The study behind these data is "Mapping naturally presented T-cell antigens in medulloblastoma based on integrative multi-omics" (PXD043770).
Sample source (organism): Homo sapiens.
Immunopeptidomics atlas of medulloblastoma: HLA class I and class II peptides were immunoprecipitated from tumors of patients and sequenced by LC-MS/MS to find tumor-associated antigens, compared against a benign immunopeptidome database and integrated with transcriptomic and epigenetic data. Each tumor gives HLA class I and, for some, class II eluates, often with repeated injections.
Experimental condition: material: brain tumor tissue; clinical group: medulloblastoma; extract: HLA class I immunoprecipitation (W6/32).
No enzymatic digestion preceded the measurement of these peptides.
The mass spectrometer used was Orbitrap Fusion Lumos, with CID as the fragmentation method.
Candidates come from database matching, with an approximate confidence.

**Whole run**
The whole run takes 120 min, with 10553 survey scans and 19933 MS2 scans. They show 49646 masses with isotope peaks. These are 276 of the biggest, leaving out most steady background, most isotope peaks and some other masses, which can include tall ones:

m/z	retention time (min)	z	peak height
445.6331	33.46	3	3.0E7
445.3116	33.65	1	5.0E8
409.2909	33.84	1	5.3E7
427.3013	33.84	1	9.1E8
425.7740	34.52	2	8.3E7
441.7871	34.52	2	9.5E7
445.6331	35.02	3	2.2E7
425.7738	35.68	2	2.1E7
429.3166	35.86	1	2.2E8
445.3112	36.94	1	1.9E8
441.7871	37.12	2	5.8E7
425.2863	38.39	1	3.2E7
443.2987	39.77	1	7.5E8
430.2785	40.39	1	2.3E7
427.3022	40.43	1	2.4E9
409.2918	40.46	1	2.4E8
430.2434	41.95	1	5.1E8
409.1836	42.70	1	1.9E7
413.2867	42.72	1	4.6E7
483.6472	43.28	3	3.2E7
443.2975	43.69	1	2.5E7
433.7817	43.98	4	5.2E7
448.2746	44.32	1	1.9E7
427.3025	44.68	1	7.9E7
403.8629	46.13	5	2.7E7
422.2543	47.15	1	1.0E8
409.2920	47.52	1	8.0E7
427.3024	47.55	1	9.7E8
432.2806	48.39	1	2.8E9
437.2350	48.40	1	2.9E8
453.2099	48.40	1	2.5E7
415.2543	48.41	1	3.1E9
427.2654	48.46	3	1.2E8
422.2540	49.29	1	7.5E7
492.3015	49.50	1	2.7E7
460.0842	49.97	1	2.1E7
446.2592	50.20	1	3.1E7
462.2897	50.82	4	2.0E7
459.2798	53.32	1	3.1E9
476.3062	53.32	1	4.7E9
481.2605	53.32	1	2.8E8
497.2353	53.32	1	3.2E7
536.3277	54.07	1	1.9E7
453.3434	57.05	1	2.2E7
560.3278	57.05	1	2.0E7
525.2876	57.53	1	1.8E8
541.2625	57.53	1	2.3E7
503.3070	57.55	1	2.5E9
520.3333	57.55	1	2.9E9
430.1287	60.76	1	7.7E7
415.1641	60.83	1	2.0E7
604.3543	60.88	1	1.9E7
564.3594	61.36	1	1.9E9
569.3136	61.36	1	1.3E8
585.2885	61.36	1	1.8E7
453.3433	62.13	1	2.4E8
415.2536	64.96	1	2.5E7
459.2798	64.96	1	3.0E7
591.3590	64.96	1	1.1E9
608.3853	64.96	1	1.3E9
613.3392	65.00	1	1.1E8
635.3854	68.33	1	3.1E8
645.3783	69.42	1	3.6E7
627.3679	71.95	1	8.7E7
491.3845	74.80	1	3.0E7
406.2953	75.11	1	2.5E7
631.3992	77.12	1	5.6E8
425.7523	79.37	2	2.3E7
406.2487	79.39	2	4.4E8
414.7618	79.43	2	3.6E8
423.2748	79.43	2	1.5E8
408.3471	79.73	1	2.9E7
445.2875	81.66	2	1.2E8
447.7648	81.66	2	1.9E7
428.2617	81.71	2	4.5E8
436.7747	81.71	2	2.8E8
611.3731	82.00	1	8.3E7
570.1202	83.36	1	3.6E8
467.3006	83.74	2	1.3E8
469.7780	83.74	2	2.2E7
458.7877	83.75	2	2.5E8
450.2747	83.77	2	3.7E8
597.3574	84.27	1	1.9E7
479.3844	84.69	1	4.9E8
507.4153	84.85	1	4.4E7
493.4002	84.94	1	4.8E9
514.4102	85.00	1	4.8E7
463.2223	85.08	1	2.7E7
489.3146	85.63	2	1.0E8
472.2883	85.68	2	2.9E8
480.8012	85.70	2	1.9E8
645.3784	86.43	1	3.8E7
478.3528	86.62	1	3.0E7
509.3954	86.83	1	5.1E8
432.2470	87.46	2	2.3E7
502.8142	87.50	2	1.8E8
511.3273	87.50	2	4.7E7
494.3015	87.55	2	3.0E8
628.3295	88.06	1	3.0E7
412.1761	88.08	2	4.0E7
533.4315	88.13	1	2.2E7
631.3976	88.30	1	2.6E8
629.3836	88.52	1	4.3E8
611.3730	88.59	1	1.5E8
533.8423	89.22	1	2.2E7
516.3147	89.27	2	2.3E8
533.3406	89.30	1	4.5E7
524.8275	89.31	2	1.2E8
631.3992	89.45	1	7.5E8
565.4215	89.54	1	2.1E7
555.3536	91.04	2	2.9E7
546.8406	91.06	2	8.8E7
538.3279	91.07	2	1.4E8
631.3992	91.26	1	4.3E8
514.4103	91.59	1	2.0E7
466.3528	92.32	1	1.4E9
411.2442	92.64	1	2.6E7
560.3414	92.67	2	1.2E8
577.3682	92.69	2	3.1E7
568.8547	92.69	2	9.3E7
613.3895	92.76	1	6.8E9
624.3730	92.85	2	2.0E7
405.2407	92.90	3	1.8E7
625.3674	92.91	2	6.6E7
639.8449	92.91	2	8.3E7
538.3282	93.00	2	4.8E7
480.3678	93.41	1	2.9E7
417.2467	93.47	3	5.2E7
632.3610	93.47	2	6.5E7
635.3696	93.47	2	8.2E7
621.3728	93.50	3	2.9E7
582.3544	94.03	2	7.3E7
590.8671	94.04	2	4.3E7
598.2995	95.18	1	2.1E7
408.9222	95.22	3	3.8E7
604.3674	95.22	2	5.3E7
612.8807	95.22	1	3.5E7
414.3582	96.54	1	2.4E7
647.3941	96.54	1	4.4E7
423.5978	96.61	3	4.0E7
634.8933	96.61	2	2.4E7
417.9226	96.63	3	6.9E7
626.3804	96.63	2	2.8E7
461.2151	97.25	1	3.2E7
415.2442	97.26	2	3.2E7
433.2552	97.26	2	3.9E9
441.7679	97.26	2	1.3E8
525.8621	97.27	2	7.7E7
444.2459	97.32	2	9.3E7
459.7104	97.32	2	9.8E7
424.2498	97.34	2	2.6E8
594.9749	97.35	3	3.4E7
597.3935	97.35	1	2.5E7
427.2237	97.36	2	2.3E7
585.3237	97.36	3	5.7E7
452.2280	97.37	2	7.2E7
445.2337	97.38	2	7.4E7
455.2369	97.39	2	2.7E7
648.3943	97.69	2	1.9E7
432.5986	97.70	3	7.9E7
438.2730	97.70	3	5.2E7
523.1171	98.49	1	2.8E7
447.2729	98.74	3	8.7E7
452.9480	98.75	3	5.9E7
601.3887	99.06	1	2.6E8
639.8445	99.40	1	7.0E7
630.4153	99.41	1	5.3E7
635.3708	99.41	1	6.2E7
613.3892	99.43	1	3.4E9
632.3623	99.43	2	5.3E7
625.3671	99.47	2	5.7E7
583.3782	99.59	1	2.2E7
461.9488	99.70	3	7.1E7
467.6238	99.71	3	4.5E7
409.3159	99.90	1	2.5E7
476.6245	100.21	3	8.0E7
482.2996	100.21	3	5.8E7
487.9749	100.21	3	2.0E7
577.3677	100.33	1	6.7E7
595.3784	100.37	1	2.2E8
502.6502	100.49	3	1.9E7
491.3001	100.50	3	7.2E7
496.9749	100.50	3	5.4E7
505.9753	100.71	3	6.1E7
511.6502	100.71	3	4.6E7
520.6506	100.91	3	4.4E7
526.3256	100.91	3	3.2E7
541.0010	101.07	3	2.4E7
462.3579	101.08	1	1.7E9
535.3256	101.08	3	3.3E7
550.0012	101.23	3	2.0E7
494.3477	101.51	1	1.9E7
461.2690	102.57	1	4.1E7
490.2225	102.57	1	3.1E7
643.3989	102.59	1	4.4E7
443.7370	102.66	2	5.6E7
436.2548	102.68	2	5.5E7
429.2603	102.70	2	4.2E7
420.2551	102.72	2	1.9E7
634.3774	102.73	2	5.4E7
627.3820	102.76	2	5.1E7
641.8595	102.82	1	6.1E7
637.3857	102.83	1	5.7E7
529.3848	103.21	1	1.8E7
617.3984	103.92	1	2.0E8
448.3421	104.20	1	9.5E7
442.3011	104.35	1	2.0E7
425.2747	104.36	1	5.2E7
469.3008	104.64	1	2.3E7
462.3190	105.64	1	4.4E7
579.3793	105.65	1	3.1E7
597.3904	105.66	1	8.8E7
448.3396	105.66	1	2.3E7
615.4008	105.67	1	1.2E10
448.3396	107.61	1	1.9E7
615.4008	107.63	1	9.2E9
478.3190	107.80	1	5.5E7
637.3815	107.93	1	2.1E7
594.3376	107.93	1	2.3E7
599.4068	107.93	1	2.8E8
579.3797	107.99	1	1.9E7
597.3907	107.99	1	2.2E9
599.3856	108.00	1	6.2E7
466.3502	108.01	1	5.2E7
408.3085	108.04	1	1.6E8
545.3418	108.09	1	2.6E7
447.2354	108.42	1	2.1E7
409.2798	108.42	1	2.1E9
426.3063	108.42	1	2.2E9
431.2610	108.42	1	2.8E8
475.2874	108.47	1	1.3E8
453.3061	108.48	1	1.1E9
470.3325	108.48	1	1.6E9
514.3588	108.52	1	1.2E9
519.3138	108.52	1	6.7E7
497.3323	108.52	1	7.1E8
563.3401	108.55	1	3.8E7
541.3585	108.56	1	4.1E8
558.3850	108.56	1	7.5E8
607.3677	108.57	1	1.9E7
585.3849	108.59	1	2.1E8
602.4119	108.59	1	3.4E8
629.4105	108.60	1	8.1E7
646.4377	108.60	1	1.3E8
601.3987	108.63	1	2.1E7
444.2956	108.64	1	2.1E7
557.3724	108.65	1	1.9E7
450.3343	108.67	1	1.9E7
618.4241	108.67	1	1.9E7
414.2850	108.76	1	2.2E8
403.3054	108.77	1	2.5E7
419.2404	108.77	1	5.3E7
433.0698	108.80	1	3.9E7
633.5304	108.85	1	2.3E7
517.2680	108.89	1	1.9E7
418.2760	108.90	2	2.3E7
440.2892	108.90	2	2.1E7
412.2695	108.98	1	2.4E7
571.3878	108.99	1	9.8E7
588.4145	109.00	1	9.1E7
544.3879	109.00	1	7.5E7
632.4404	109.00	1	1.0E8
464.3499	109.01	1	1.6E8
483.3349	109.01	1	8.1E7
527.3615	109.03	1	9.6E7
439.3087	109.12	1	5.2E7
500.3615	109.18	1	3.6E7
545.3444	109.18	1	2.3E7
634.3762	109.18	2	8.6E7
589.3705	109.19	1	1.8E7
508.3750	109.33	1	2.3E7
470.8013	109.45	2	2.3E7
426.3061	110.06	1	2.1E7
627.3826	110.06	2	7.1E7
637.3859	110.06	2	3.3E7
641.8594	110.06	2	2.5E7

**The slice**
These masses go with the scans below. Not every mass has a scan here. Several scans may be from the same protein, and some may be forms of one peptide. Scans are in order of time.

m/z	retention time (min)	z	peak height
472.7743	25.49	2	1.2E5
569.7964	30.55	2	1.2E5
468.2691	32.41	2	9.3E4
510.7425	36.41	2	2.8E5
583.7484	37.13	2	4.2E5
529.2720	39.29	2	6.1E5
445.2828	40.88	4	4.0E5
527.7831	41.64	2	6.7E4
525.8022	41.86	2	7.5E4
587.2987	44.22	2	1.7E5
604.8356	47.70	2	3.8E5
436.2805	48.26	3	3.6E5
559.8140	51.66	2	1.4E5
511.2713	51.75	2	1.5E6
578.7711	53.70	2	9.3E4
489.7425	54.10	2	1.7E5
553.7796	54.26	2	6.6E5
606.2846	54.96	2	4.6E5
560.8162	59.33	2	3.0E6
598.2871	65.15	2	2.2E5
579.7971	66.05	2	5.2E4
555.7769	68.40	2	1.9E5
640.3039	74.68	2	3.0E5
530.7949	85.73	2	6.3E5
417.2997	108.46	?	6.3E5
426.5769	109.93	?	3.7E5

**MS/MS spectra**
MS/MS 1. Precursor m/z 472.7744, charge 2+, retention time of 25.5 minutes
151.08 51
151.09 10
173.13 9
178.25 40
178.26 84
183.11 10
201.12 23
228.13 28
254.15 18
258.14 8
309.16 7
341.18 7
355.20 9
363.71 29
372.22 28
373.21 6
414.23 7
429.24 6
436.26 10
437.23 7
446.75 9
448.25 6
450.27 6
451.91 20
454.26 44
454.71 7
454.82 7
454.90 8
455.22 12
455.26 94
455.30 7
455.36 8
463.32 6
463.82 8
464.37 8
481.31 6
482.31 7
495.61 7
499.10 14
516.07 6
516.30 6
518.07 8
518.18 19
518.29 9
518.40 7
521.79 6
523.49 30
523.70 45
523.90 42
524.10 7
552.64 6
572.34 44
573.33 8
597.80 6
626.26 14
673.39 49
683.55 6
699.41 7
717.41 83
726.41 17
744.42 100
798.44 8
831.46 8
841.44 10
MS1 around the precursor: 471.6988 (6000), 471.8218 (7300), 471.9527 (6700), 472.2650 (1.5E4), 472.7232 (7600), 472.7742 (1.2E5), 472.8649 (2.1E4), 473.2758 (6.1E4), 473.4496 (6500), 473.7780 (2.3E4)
Top hit: LSATVTPQK
Posterior probability: 0.99
Other contenders: -
Source protein: Regulator of cell cycle RGCC (RGCC, Q9H4X1)
Annotation:
173.13	a2
183.11	b2-H2O
201.12	b2
228.13	y4-H2O(2+)
254.15	b3-H2O
258.14	y2-NH3
355.20	b4-H2O
363.71	y7-H2O(2+)
372.22	y3
373.21	b4
454.26	b5-H2O
455.26	y4-H2O
572.34	y5
673.39	y6
726.41	y7-H2O
744.42	y7
798.44	b8
831.46	y8

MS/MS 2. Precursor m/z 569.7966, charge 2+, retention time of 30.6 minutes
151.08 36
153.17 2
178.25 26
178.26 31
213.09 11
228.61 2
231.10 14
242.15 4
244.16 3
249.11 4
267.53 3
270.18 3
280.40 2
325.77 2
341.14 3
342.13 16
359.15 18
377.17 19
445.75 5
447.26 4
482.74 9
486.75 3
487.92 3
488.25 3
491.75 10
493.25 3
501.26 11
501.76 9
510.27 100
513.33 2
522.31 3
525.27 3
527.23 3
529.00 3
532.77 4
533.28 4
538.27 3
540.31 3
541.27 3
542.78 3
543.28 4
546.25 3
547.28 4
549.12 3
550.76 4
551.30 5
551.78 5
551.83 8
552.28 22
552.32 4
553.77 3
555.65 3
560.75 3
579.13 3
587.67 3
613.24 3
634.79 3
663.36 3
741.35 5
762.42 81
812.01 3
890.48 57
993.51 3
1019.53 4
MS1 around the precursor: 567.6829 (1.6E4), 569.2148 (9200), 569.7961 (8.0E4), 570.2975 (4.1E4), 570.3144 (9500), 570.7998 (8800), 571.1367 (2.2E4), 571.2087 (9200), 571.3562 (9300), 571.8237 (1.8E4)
Top hit: GVLQGHAVQET
Posterior probability: 0.99
Other contenders: -
Source protein: Alpha-1-antiproteinase (SERPINA1, P34955, Bos taurus), a common contaminant
Annotation:
231.10	y2-H2O
242.15	internal LQ
249.11	y2
270.18	b3
359.15	y3-H2O
377.17	y3
445.75	b9(2+)
482.74	y9-H2O(2+)
491.75	y9(2+)
501.26	b10-H2O(2+)
501.76	b10-NH3(2+)
510.27	b10(2+)
532.77	y10-NH3(2+)
533.28	y10-NH3(2+) isotope
663.36	b7
741.35	y7
762.42	b8
890.48	b9
1019.53	b10

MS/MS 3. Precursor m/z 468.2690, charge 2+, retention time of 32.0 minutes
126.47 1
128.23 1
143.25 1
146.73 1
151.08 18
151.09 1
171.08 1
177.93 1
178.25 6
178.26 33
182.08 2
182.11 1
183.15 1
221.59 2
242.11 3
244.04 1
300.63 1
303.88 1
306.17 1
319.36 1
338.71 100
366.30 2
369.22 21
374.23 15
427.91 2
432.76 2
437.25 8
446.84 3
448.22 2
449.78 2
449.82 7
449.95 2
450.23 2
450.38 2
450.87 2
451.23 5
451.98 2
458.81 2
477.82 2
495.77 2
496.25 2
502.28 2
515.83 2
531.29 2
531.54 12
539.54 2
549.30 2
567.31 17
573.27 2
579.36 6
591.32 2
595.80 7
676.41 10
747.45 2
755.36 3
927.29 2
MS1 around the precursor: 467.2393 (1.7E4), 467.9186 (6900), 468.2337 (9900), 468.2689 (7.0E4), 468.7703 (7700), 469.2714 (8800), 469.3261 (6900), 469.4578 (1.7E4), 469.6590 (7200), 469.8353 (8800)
Top hit: TSAPPLPPR
Posterior probability: 0.99
Other contenders: -
Source protein: Arf-GAP with SH3 domain, ANK repeat and PH domain-containing protein 2 (ASAP2, O43150)
Annotation:
171.08	b2-H2O
242.11	b3-H2O
338.71	y6(2+)
369.22	y3
374.23	y7(2+)
549.30	b6-H2O
567.31	b6
579.36	y5
676.41	y6
747.45	y7

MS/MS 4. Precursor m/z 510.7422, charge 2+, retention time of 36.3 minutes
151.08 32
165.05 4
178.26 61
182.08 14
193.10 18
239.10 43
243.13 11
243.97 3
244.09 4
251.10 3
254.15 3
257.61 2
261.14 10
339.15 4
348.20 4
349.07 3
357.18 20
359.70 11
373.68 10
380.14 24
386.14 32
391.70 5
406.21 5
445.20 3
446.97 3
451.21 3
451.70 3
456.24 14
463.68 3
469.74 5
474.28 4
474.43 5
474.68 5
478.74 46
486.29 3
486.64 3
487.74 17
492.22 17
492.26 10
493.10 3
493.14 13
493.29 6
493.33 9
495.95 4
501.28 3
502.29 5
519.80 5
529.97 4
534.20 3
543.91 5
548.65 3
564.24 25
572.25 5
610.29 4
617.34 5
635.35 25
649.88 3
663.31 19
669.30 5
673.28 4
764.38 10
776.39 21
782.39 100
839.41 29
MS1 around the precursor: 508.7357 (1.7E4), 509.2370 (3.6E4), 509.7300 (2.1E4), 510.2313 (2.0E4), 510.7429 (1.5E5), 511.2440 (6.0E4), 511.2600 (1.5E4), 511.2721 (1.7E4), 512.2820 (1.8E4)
Top hit: IPHSSIM[+15.9949]GY
Posterior probability: 0.95
Other contenders: -
Source protein: Blood group Rh(D) polypeptide (RHD, Q02161)
Annotation:
182.08	y1
239.10	y2
348.20	b3
386.14	y3
391.70	b7(2+)
445.20	y8-H2O(2+)
478.74	p-CH4SO(2+)
617.34	b6-H2O
635.35	b6
669.30	internal PHSSIM[+15.9949]
673.28	y6
764.38	b7-H2O
782.39	b7
839.41	b8
Further peaks fit a co-eluting peptide: NELVSTHGY [z=2] - b2 244.09, b3 357.18, b4 456.24, y5 564.24, y6 663.31, y7 776.39

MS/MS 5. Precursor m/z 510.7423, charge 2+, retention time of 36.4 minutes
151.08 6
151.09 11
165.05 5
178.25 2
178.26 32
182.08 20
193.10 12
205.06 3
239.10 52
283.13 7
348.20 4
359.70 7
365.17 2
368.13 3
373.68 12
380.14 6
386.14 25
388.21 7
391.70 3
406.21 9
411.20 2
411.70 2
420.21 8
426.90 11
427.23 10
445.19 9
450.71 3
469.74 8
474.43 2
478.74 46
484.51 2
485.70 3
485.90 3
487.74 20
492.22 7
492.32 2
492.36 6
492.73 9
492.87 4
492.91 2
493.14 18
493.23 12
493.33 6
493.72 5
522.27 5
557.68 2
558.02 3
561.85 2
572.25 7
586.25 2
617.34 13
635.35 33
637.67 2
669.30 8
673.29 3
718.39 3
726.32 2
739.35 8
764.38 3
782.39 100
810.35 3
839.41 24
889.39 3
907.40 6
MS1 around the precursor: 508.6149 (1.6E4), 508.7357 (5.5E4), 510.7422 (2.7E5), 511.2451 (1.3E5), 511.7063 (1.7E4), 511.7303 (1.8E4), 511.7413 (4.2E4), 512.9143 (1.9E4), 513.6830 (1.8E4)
The same precursor as scan 4 and at about the same time. The peaks in common include scan 4's b6, b7, b7(2+), b8, y1, y2, y3 and y6.
Top hit: IPHSSIM[+15.9949]GY
Posterior probability: 0.99
Other contenders: -
Source protein: Blood group Rh(D) polypeptide (RHD, Q02161)
Annotation:
182.08	y1
205.06	internal M[+15.9949]G
239.10	y2
348.20	b3
368.13	y3-H2O
386.14	y3
391.70	b7(2+)
411.20	b8-H2O(2+)
411.70	b8-H2O(2+) isotope
420.21	b8(2+)
445.19	y8-H2O(2+)
478.74	p-CH4SO(2+)
522.27	b5
586.25	y5
617.34	b6-H2O
635.35	b6
669.30	internal PHSSIM[+15.9949]
673.29	y6
718.39	b7-CH4SO
764.38	b7-H2O
782.39	b7
810.35	y7
839.41	b8
889.39	y8-H2O
907.40	y8

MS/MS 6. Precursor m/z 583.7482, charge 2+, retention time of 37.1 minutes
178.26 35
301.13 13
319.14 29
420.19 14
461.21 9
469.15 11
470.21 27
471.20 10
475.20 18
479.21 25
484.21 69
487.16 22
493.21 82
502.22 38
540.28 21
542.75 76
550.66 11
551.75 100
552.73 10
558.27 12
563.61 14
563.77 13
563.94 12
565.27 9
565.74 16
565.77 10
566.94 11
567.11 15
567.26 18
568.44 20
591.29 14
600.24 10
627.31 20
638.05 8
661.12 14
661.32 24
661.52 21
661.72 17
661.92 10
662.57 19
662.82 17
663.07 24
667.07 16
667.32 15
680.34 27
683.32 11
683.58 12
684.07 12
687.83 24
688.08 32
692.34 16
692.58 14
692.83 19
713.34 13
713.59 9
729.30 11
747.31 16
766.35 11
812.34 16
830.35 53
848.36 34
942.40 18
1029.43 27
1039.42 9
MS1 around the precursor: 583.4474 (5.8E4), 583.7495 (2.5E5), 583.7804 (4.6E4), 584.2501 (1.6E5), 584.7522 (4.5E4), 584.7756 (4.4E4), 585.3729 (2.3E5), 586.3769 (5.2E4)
Top hit: HSM[+15.9949]DIFTHY
Posterior probability: 0.99
Other contenders: -
Source protein: Lysyl oxidase homolog 3 (LOXL3, P58215)
Annotation:
301.13	y2-H2O
319.14	y2
420.19	y3
469.15	b4-H2O
484.21	b8-H2O(2+)
487.16	b4
493.21	b8(2+)
551.75	p-CH4SO(2+)
600.24	b5
680.34	y5
729.30	b6-H2O
747.31	b6
830.35	b7-H2O
848.36	b7
942.40	y7
1029.43	y8

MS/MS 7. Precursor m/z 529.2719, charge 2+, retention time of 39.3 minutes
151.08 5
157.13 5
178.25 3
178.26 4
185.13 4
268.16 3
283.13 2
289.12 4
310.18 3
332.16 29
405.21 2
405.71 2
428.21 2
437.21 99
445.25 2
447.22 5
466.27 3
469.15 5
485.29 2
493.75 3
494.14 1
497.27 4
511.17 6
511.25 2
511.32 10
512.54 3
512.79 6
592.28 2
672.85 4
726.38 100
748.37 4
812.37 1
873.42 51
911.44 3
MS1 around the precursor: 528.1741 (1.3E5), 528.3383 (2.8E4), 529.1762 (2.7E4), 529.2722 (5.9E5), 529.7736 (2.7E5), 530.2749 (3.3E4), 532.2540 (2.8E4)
Top hit: AIM[+15.9949]PYGVYK
Posterior probability: 0.99
Other contenders: -
Source protein: Arginyl-tRNA--protein transferase 1 (ATE1, O95260)
Annotation:
157.13	a2
185.13	b2
268.16	b3-CH4SO
310.18	y2
332.16	b3
405.21	y7-CH4SO(2+)
437.21	y7(2+)
466.27	y4
493.75	y8(2+)
497.27	p-CH4SO(2+)
592.28	b5
726.38	y6
748.37	b7
873.42	y7
911.44	b8

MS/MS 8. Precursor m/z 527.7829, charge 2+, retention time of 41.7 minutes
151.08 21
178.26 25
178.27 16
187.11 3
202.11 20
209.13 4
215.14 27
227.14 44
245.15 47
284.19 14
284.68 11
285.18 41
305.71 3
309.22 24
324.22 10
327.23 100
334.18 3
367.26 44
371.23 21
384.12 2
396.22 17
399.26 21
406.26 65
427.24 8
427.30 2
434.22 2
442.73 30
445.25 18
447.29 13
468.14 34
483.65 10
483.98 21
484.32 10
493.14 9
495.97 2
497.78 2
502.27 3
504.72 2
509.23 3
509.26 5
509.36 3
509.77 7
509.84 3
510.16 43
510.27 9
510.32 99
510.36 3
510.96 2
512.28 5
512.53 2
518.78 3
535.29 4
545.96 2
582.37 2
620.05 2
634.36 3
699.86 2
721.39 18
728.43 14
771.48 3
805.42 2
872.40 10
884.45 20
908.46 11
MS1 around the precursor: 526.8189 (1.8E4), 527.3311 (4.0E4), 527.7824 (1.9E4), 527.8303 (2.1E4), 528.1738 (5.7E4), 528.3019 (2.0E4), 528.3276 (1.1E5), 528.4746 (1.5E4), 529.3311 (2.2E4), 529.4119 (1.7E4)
Top hit: GIYSVM[+15.9949]IQK
Posterior probability: 0.90
Other contenders: -
Source protein: Transient receptor potential cation channel subfamily V member 2 (TRPV2, Q9Y5S1)
Annotation:
334.18	b3
371.23	y3-NH3
434.22	y7-NH3(2+)
442.73	y7(2+)
502.27	b5-H2O
518.78	p-H2O(2+)
535.29	y4
634.36	y5
721.39	y6
884.45	y7
908.46	b8

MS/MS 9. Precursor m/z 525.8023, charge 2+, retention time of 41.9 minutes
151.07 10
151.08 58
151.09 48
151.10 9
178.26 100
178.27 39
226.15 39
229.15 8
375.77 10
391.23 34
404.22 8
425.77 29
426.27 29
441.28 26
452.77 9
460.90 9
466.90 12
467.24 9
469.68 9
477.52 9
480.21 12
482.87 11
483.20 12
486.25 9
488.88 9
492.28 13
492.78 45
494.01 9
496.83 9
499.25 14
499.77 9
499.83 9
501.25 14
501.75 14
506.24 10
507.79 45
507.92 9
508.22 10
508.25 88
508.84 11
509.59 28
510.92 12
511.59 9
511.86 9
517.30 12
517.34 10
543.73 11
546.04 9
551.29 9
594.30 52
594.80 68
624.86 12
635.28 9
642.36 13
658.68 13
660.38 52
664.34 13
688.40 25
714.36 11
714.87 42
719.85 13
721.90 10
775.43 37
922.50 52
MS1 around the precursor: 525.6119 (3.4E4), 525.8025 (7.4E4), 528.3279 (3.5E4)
Top hit: KFSPVTPKF
Posterior probability: 0.99
Other contenders: -
Source protein: Zyxin (ZYX, Q15942)
Annotation:
391.23	y3
492.28	y4
642.36	b6-H2O
660.38	b6
688.40	y6
775.43	y7
922.50	y8

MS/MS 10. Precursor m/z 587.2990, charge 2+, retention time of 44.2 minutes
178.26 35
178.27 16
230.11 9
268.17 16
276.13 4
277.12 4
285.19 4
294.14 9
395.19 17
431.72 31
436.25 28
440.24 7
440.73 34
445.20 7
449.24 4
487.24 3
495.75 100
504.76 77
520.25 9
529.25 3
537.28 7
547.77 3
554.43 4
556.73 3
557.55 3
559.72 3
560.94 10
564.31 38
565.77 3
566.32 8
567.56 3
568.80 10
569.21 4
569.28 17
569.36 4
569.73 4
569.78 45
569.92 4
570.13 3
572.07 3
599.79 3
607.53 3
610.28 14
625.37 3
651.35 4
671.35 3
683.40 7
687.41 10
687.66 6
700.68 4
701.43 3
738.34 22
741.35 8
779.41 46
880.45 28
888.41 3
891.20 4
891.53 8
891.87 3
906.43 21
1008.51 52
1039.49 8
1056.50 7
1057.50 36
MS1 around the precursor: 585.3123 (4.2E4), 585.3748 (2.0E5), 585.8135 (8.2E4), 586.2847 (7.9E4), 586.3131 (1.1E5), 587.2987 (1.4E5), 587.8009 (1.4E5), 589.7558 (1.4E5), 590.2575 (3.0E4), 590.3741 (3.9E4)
Top hit: VPAPAQSQTQF
Posterior probability: 0.99
Other contenders: -
Source protein: Zyxin (ZYX, Q15942)
Annotation:
268.17	b3
276.13	y2-H2O
277.12	y2-NH3
294.14	y2
395.19	y3
436.25	b5
445.20	internal QSQT
564.31	b6
610.28	y5
651.35	b7
738.34	y6
779.41	b8
880.45	b9
888.41	y8-H2O
906.43	y8
1008.51	b10
1057.50	y10-NH3

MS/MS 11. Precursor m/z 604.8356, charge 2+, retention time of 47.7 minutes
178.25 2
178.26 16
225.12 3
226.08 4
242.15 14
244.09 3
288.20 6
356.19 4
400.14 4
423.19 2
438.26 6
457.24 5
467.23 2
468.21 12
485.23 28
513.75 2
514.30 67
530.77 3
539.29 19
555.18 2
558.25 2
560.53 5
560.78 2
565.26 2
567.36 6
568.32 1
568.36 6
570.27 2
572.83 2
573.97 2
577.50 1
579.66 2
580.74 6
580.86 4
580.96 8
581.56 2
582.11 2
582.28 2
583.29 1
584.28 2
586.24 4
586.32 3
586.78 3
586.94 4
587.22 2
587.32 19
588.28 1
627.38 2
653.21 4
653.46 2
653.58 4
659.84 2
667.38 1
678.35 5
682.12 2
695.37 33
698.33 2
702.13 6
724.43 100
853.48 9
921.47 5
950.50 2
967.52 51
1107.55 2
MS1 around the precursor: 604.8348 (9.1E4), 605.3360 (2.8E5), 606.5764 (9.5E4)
Top hit: LQNEPLPERL
Posterior probability: 0.99
Other contenders: -
Source protein: Double-stranded RNA-binding protein Staufen homolog 1 (STAU1, O95793)
Annotation:
225.12	b2-NH3
226.08	internal NE-H2O
242.15	b2
244.09	internal NE
288.20	y2
356.19	b3
457.24	a4
467.23	b4-H2O
468.21	b4-NH3
485.23	b4
514.30	y4
530.77	b9-NH3(2+)
539.29	b9(2+)
565.26	b5-NH3
627.38	y5
667.38	a6
678.35	b6-NH3
695.37	b6
724.43	y6
853.48	y7
921.47	b8
950.50	y8-NH3
967.52	y8

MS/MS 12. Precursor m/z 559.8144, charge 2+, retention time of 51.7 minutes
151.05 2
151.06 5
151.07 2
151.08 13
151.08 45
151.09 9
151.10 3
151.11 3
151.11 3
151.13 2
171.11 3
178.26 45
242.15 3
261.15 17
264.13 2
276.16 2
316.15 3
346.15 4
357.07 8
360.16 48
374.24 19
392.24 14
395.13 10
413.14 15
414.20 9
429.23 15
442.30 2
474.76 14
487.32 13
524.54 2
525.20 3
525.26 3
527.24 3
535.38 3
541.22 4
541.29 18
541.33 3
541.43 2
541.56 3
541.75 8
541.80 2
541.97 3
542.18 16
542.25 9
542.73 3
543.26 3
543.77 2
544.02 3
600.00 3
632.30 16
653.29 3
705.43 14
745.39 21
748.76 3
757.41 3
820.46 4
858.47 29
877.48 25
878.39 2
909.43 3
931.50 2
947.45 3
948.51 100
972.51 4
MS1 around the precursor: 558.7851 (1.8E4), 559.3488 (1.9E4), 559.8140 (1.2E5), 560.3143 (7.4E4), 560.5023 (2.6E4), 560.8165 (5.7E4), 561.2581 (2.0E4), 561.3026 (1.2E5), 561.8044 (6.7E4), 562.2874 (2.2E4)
Top hit: AVAGDFALINK
Posterior probability: 0.99
Other contenders: -
Source protein: Arginyl-tRNA--protein transferase 1 (ATE1, O95260)
Annotation:
171.11	b2
242.15	b3
261.15	y2
374.24	y3
414.20	b5
474.76	y9(2+)
487.32	y4
541.33	y5-NH3
543.26	b6-H2O
632.30	b7
705.43	y6
745.39	b8
820.46	y7
858.47	b9
877.48	y8
948.51	y9
972.51	b10

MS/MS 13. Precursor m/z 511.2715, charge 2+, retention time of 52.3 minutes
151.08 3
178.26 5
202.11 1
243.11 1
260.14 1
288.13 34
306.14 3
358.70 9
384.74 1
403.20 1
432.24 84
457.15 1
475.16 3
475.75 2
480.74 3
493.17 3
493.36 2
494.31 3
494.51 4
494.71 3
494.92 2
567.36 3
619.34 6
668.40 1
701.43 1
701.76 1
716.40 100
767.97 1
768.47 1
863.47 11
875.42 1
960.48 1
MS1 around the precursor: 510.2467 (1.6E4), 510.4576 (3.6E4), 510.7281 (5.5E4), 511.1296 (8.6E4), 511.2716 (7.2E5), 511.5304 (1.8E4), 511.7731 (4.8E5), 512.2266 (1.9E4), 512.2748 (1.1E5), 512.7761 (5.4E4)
Top hit: ASFPPFVEK
Posterior probability: 0.98
Other contenders: -
Source protein: Platelet glycoprotein 4 (CD36, P16671)
Annotation:
288.13	b3-H2O
306.14	b3
358.70	y6(2+)
403.20	b4
432.24	y7(2+)
475.75	y8(2+)
619.34	y5
716.40	y6
863.47	y7
875.42	b8

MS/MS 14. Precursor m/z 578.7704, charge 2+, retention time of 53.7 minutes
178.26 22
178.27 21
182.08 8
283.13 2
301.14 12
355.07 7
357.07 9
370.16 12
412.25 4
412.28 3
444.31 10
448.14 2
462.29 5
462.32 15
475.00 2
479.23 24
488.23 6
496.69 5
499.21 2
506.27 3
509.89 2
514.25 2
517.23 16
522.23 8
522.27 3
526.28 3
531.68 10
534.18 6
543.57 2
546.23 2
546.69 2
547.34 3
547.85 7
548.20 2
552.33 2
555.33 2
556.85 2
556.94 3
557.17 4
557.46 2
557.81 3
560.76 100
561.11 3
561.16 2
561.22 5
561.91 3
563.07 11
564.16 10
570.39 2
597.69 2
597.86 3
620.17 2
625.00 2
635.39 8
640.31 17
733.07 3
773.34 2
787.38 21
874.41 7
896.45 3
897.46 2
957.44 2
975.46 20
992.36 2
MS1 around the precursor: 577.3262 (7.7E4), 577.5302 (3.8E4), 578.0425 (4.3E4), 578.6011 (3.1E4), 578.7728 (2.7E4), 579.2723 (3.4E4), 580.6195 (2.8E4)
Top hit: HIM[+15.9949]EIFSTY
Posterior probability: 0.99
Other contenders: -
Source protein: RNA-binding protein with serine-rich domain 1 (RNPS1, Q15287)
Annotation:
182.08	y1
283.13	y2
370.16	y3
479.23	b8-H2O(2+)
488.23	b8(2+)
499.21	y4-H2O
517.23	y4
640.31	b5
787.38	b6
874.41	b7
957.44	b8-H2O
975.46	b8

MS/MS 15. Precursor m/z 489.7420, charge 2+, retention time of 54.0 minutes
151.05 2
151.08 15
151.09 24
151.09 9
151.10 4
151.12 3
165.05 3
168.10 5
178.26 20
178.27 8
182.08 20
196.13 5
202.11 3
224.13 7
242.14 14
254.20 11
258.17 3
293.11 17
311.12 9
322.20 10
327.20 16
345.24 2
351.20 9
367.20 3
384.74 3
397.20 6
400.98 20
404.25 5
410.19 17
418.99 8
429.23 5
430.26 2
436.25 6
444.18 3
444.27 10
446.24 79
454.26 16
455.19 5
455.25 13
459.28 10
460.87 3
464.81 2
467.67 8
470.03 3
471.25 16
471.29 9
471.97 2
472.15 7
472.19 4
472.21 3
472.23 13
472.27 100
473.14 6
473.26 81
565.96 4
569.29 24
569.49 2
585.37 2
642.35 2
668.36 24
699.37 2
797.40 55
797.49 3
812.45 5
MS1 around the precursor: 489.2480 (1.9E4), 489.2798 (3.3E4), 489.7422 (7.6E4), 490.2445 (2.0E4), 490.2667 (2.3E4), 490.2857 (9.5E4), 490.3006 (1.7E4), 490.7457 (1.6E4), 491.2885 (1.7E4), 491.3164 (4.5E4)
Top hit: LPDSGVVEY
Posterior probability: 0.90
Other contenders: -
Source protein: CCR4-NOT transcription complex subunit 6-like (CNOT6L, Q96LI5) (or a close relative)
Annotation:
182.08	y1
293.11	y2-H2O
311.12	y2
410.19	y3
569.29	b6
668.36	b7
797.40	b8

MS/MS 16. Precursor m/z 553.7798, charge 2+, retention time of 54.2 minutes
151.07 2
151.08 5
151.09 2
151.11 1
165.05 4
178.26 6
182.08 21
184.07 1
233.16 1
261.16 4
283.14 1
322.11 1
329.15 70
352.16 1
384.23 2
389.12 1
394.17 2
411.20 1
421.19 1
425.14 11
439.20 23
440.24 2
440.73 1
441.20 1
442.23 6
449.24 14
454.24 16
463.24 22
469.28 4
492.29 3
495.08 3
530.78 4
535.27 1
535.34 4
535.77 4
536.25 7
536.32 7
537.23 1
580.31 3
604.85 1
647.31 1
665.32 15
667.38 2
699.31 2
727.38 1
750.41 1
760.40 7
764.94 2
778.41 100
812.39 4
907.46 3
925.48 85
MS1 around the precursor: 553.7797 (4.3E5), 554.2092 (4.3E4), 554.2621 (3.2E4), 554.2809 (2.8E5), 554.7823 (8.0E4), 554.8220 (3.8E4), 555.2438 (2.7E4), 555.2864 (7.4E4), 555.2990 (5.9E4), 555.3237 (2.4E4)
Top hit: TPHSEIIFY
Posterior probability: 0.90
Other contenders: -
Source protein: Set1/Ash2 histone methyltransferase complex subunit ASH2 (ASH2L, Q9UBL3)
Annotation:
182.08	y1
233.16	internal IF-CO
261.16	internal IF
329.15	y2
442.23	y3
454.24	b8-H2O(2+)
463.24	b8(2+)
647.31	b6-H2O
665.32	b6
750.41	a7
760.40	b7-H2O
778.41	b7
907.46	b8-H2O
925.48	b8

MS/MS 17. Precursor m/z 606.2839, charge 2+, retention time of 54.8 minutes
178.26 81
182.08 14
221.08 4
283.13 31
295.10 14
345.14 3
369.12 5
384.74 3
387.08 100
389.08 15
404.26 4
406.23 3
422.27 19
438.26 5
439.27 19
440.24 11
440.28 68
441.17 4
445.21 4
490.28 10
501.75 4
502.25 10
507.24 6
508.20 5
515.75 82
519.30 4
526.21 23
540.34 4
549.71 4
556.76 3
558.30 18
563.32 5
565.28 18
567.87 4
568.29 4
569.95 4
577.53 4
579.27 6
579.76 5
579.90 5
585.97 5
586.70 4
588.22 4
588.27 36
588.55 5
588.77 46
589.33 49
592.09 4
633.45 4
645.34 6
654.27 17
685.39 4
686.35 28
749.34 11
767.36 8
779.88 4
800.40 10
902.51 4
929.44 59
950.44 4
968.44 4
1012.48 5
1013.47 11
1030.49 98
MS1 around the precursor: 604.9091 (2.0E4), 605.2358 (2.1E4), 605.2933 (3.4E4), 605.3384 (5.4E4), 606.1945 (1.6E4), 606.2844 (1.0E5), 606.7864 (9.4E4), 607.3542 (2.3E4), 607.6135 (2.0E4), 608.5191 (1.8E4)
Top hit: M[+15.9949]PSILQNETY
Posterior probability: 0.98
Other contenders: -
Source protein: Arf-GAP with SH3 domain, ANK repeat and PH domain-containing protein 2 (ASAP2, O43150)
Annotation:
182.08	y1
283.13	y2
345.14	internal NET
445.21	b4
508.20	y4-H2O
526.21	y4
558.30	b5
654.27	y5
686.35	b6
749.34	y6-H2O
767.36	y6
800.40	b7
929.44	b8
950.44	y8-NH3
1012.48	b9-H2O
1013.47	b9-NH3
1030.49	b9

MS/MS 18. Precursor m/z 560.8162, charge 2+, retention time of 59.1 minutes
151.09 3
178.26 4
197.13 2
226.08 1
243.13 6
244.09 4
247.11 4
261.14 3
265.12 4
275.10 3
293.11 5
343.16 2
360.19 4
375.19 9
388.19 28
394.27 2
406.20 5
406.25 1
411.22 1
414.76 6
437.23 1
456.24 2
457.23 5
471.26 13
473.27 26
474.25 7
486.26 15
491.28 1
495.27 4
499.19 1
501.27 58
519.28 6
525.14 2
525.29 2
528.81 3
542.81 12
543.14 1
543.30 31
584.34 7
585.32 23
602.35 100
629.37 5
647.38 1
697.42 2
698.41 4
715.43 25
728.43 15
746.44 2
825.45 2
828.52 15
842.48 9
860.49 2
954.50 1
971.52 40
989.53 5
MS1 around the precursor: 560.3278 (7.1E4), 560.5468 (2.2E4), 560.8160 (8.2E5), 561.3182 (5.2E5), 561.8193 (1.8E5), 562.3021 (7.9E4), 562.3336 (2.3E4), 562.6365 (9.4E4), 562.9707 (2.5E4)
Top hit: EYLLKVNEI
Posterior probability: 0.70
Other contenders: EYLIKVNEI 0.25
Source protein: Arf-GAP with SH3 domain, ANK repeat and PH domain-containing protein 2 (ASAP2, O43150) (or a close relative)
Annotation, taking the likeliest candidate:
226.08	internal NE-H2O
243.13	y2-H2O
244.09	internal NE
261.14	y2
265.12	a2
275.10	b2-H2O
293.11	b2
343.16	internal VNE
375.19	y3
388.19	b3-H2O
406.20	b3
406.25	y7-NH3(2+)
414.76	y7(2+)
456.24	y4-H2O
457.23	y4-NH3
471.26	internal KVNE
474.25	y4
486.26	b8-H2O(2+)
491.28	a4
495.27	b8(2+)
501.27	b4-H2O
519.28	b4
584.34	y5-H2O
585.32	y5-NH3
602.35	y5
629.37	b5-H2O
647.38	b5
697.42	y6-H2O
698.41	y6-NH3
715.43	y6
728.43	b6-H2O
746.44	b6
828.52	y7
842.48	b7-H2O
860.49	b7
971.52	b8-H2O
989.53	b8

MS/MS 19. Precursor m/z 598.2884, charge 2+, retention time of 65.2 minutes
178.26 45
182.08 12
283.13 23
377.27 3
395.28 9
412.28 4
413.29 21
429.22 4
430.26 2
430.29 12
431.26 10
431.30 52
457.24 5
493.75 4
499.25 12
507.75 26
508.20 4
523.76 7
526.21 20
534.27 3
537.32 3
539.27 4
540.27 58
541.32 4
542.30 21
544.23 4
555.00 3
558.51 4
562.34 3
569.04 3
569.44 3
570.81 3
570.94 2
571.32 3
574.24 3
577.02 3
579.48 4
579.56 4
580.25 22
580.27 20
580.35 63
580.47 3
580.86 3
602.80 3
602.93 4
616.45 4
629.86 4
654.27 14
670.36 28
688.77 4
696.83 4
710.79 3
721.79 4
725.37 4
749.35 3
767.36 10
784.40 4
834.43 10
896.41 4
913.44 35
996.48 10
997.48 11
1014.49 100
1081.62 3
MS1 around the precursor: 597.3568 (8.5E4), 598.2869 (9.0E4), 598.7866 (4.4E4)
Relative to scan 17, the neutral mass is about 15.99 Da lighter. Shared peaks include scan 17's y1, y2, y4, y5 and y6. Shifted by that mass: that scan's b4 to 429.22, b5 to 542.30, b6 to 670.36, b7 to 784.40, b8 to 913.44.
Top hit: MPSILQNETY
Posterior probability: 0.99
Other contenders: -
Source protein: Arf-GAP with SH3 domain, ANK repeat and PH domain-containing protein 2 (ASAP2, O43150)
Annotation:
182.08	y1
283.13	y2
429.22	b4
508.20	y4-H2O
526.21	y4
542.30	b5
654.27	y5
670.36	b6
749.35	y6-H2O
767.36	y6
784.40	b7
896.41	b8-NH3
913.44	b8
996.48	b9-H2O
997.48	b9-H2O isotope
1014.49	b9

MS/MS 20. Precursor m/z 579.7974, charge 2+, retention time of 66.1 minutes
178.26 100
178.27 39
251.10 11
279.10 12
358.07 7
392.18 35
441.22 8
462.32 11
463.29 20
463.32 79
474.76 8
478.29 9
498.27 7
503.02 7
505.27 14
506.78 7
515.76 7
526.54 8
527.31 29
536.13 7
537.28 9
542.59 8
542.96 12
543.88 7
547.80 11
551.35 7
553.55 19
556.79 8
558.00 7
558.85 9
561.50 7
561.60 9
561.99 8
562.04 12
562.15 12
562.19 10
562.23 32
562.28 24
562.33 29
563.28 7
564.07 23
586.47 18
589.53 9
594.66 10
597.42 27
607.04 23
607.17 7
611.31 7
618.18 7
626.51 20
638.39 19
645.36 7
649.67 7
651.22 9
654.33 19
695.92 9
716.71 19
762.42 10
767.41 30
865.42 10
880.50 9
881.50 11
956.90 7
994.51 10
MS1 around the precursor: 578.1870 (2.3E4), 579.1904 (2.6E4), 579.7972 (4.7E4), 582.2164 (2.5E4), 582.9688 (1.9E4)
Top hit: DYILNVM[+15.9949]KF
Posterior probability: 0.90
Other contenders: -
Source protein: E3 ubiquitin-protein ligase HUWE1 (HUWE1, Q7Z6Z7)
Annotation:
251.10	a2
279.10	b2
392.18	b3
441.22	y3
505.27	b4
547.80	p-CH4SO(2+)
654.33	y5
767.41	y6
865.42	b7
880.50	y7

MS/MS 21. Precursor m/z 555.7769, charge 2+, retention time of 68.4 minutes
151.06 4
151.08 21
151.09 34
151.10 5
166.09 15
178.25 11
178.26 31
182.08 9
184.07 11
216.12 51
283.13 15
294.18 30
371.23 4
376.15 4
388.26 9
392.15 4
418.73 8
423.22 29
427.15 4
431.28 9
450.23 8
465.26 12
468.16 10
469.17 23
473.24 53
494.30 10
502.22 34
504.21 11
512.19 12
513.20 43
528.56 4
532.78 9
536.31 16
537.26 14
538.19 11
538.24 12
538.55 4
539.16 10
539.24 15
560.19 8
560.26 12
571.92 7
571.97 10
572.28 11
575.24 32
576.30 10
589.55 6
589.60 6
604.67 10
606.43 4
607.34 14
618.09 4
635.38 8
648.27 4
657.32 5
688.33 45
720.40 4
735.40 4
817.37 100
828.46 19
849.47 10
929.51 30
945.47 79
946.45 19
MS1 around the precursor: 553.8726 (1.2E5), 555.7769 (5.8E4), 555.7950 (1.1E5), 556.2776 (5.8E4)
Top hit: [-17.0265]-QYTQALEKF
Posterior probability: 0.99
Other contenders: -
Source protein: Arf-GAP with SH3 domain, ANK repeat and PH domain-containing protein 2 (ASAP2, O43150)
Annotation:
166.09	y1
294.18	y2
371.23	internal LEK
376.15	b3
418.73	y7(2+)
423.22	y3
473.24	b8(2+)
504.21	b4
536.31	y4
575.24	b5
607.34	y5
688.33	b6
735.40	y6
817.37	b7
945.47	b8

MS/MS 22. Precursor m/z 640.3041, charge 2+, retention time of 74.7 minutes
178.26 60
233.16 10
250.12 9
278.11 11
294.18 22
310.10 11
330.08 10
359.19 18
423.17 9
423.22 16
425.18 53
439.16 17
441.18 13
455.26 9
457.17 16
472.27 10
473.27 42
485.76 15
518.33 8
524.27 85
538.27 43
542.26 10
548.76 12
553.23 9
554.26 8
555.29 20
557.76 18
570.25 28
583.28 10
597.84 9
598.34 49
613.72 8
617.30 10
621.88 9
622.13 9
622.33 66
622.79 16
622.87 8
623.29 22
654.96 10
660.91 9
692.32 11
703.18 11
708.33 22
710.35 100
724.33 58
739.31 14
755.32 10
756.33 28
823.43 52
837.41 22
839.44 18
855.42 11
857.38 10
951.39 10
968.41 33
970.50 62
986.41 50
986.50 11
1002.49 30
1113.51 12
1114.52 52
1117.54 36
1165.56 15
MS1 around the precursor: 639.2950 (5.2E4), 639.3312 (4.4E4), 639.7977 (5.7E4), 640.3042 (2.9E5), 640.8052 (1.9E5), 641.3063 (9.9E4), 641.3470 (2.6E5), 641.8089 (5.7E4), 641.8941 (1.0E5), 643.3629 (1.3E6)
Top hit: ESSHGVIM[+15.9949]EKF
Posterior probability: 0.99
Other contenders: -
Source protein: Paternally-expressed gene 3 protein (PEG3, Q9GZU2)
Annotation:
294.18	y2
423.17	b4-H2O
423.22	y3
441.18	b4
548.76	b10-H2O(2+)
553.23	y4-NH3
557.76	b10(2+)
570.25	y4
692.32	b7-H2O
710.35	b7
839.44	y7
857.38	b8
968.41	b9-H2O
986.41	b9
1114.52	b10

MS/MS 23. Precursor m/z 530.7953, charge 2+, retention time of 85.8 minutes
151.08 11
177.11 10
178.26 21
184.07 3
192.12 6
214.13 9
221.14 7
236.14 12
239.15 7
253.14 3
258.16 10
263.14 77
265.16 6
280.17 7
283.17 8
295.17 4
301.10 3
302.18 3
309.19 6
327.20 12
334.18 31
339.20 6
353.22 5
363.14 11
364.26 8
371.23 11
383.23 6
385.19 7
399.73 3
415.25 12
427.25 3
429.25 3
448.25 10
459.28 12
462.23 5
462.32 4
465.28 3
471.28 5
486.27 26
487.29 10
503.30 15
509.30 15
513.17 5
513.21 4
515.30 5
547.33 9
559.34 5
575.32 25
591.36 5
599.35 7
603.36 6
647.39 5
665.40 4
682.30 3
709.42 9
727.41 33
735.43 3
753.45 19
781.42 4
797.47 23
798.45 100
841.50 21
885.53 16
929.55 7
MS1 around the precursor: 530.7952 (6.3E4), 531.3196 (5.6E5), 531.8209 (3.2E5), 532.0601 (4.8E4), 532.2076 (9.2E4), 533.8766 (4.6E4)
Top hit: FPAGILQAPF
Posterior probability: 0.90
Other contenders: -
Source protein: Endothelin-converting enzyme 1 (ECE1, P42892) (or a close relative)
Annotation:
263.14	y2
334.18	y3
339.20	internal PAGI
462.23	y4
486.27	b5
575.32	y5
599.35	b6
727.41	b7
781.42	b8-NH3
798.45	b8

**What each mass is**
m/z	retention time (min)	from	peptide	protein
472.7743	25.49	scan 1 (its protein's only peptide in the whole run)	LSATVTPQK	RGCC (rests on one peptide)
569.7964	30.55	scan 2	GVLQGHAVQET	SERPINA1 of Bos taurus, a contaminant
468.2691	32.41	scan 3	TSAPPLPPR	ASAP2
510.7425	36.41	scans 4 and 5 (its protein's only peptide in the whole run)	IPHSSIM[+15.9949]GY	RHD (rests on one peptide)
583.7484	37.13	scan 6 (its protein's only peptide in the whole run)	HSM[+15.9949]DIFTHY	LOXL3 (rests on one peptide)
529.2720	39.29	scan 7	AIM[+15.9949]PYGVYK	ATE1
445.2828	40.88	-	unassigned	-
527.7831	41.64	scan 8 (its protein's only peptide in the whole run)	GIYSVM[+15.9949]IQK	TRPV2 (rests on one peptide)
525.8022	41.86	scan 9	KFSPVTPKF	ZYX
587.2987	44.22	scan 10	VPAPAQSQTQF	ZYX
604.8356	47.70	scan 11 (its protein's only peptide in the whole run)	LQNEPLPERL	STAU1 (rests on one peptide)
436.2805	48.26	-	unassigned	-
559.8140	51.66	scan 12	AVAGDFALINK	ATE1
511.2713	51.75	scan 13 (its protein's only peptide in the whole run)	ASFPPFVEK	CD36 (rests on one peptide)
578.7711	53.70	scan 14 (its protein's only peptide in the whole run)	HIM[+15.9949]EIFSTY	RNPS1 (rests on one peptide)
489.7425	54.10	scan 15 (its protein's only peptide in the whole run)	LPDSGVVEY	CNOT6L (or a close relative) (rests on one peptide)
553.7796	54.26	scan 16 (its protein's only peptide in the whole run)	TPHSEIIFY	ASH2L (rests on one peptide)
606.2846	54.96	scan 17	M[+15.9949]PSILQNETY	ASAP2
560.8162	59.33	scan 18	EYLLKVNEI (I or L uncertain)	ASAP2 (or a close relative)
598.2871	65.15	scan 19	MPSILQNETY	ASAP2
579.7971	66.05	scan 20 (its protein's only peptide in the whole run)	DYILNVM[+15.9949]KF	HUWE1 (rests on one peptide)
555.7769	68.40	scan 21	[-17.0265]-QYTQALEKF	ASAP2
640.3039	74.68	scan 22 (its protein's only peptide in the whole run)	ESSHGVIM[+15.9949]EKF	PEG3 (rests on one peptide)
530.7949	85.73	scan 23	FPAGILQAPF	ECE1 (or a close relative)
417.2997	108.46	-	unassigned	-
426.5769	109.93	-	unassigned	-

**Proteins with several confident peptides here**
- Scans 3, 17, 18, 19 and 21: 4 peptides of Arf-GAP with SH3 domain, ANK repeat and PH domain-containing protein 2 (ASAP2, O43150). These scans cover residues 74-82, 200-208, 754-763 and 782-790 of its 1006 residues. 1 of the peptides could also come from a close relative.
- Scans 7 and 12: 2 peptides of Arginyl-tRNA--protein transferase 1 (ATE1, O95260). These scans cover residues 123-133 and 478-486 of its 518 residues.
- Scans 9 and 10: 2 peptides of Zyxin (ZYX, Q15942). These scans cover residues 212-222 and 265-273 of its 572 residues.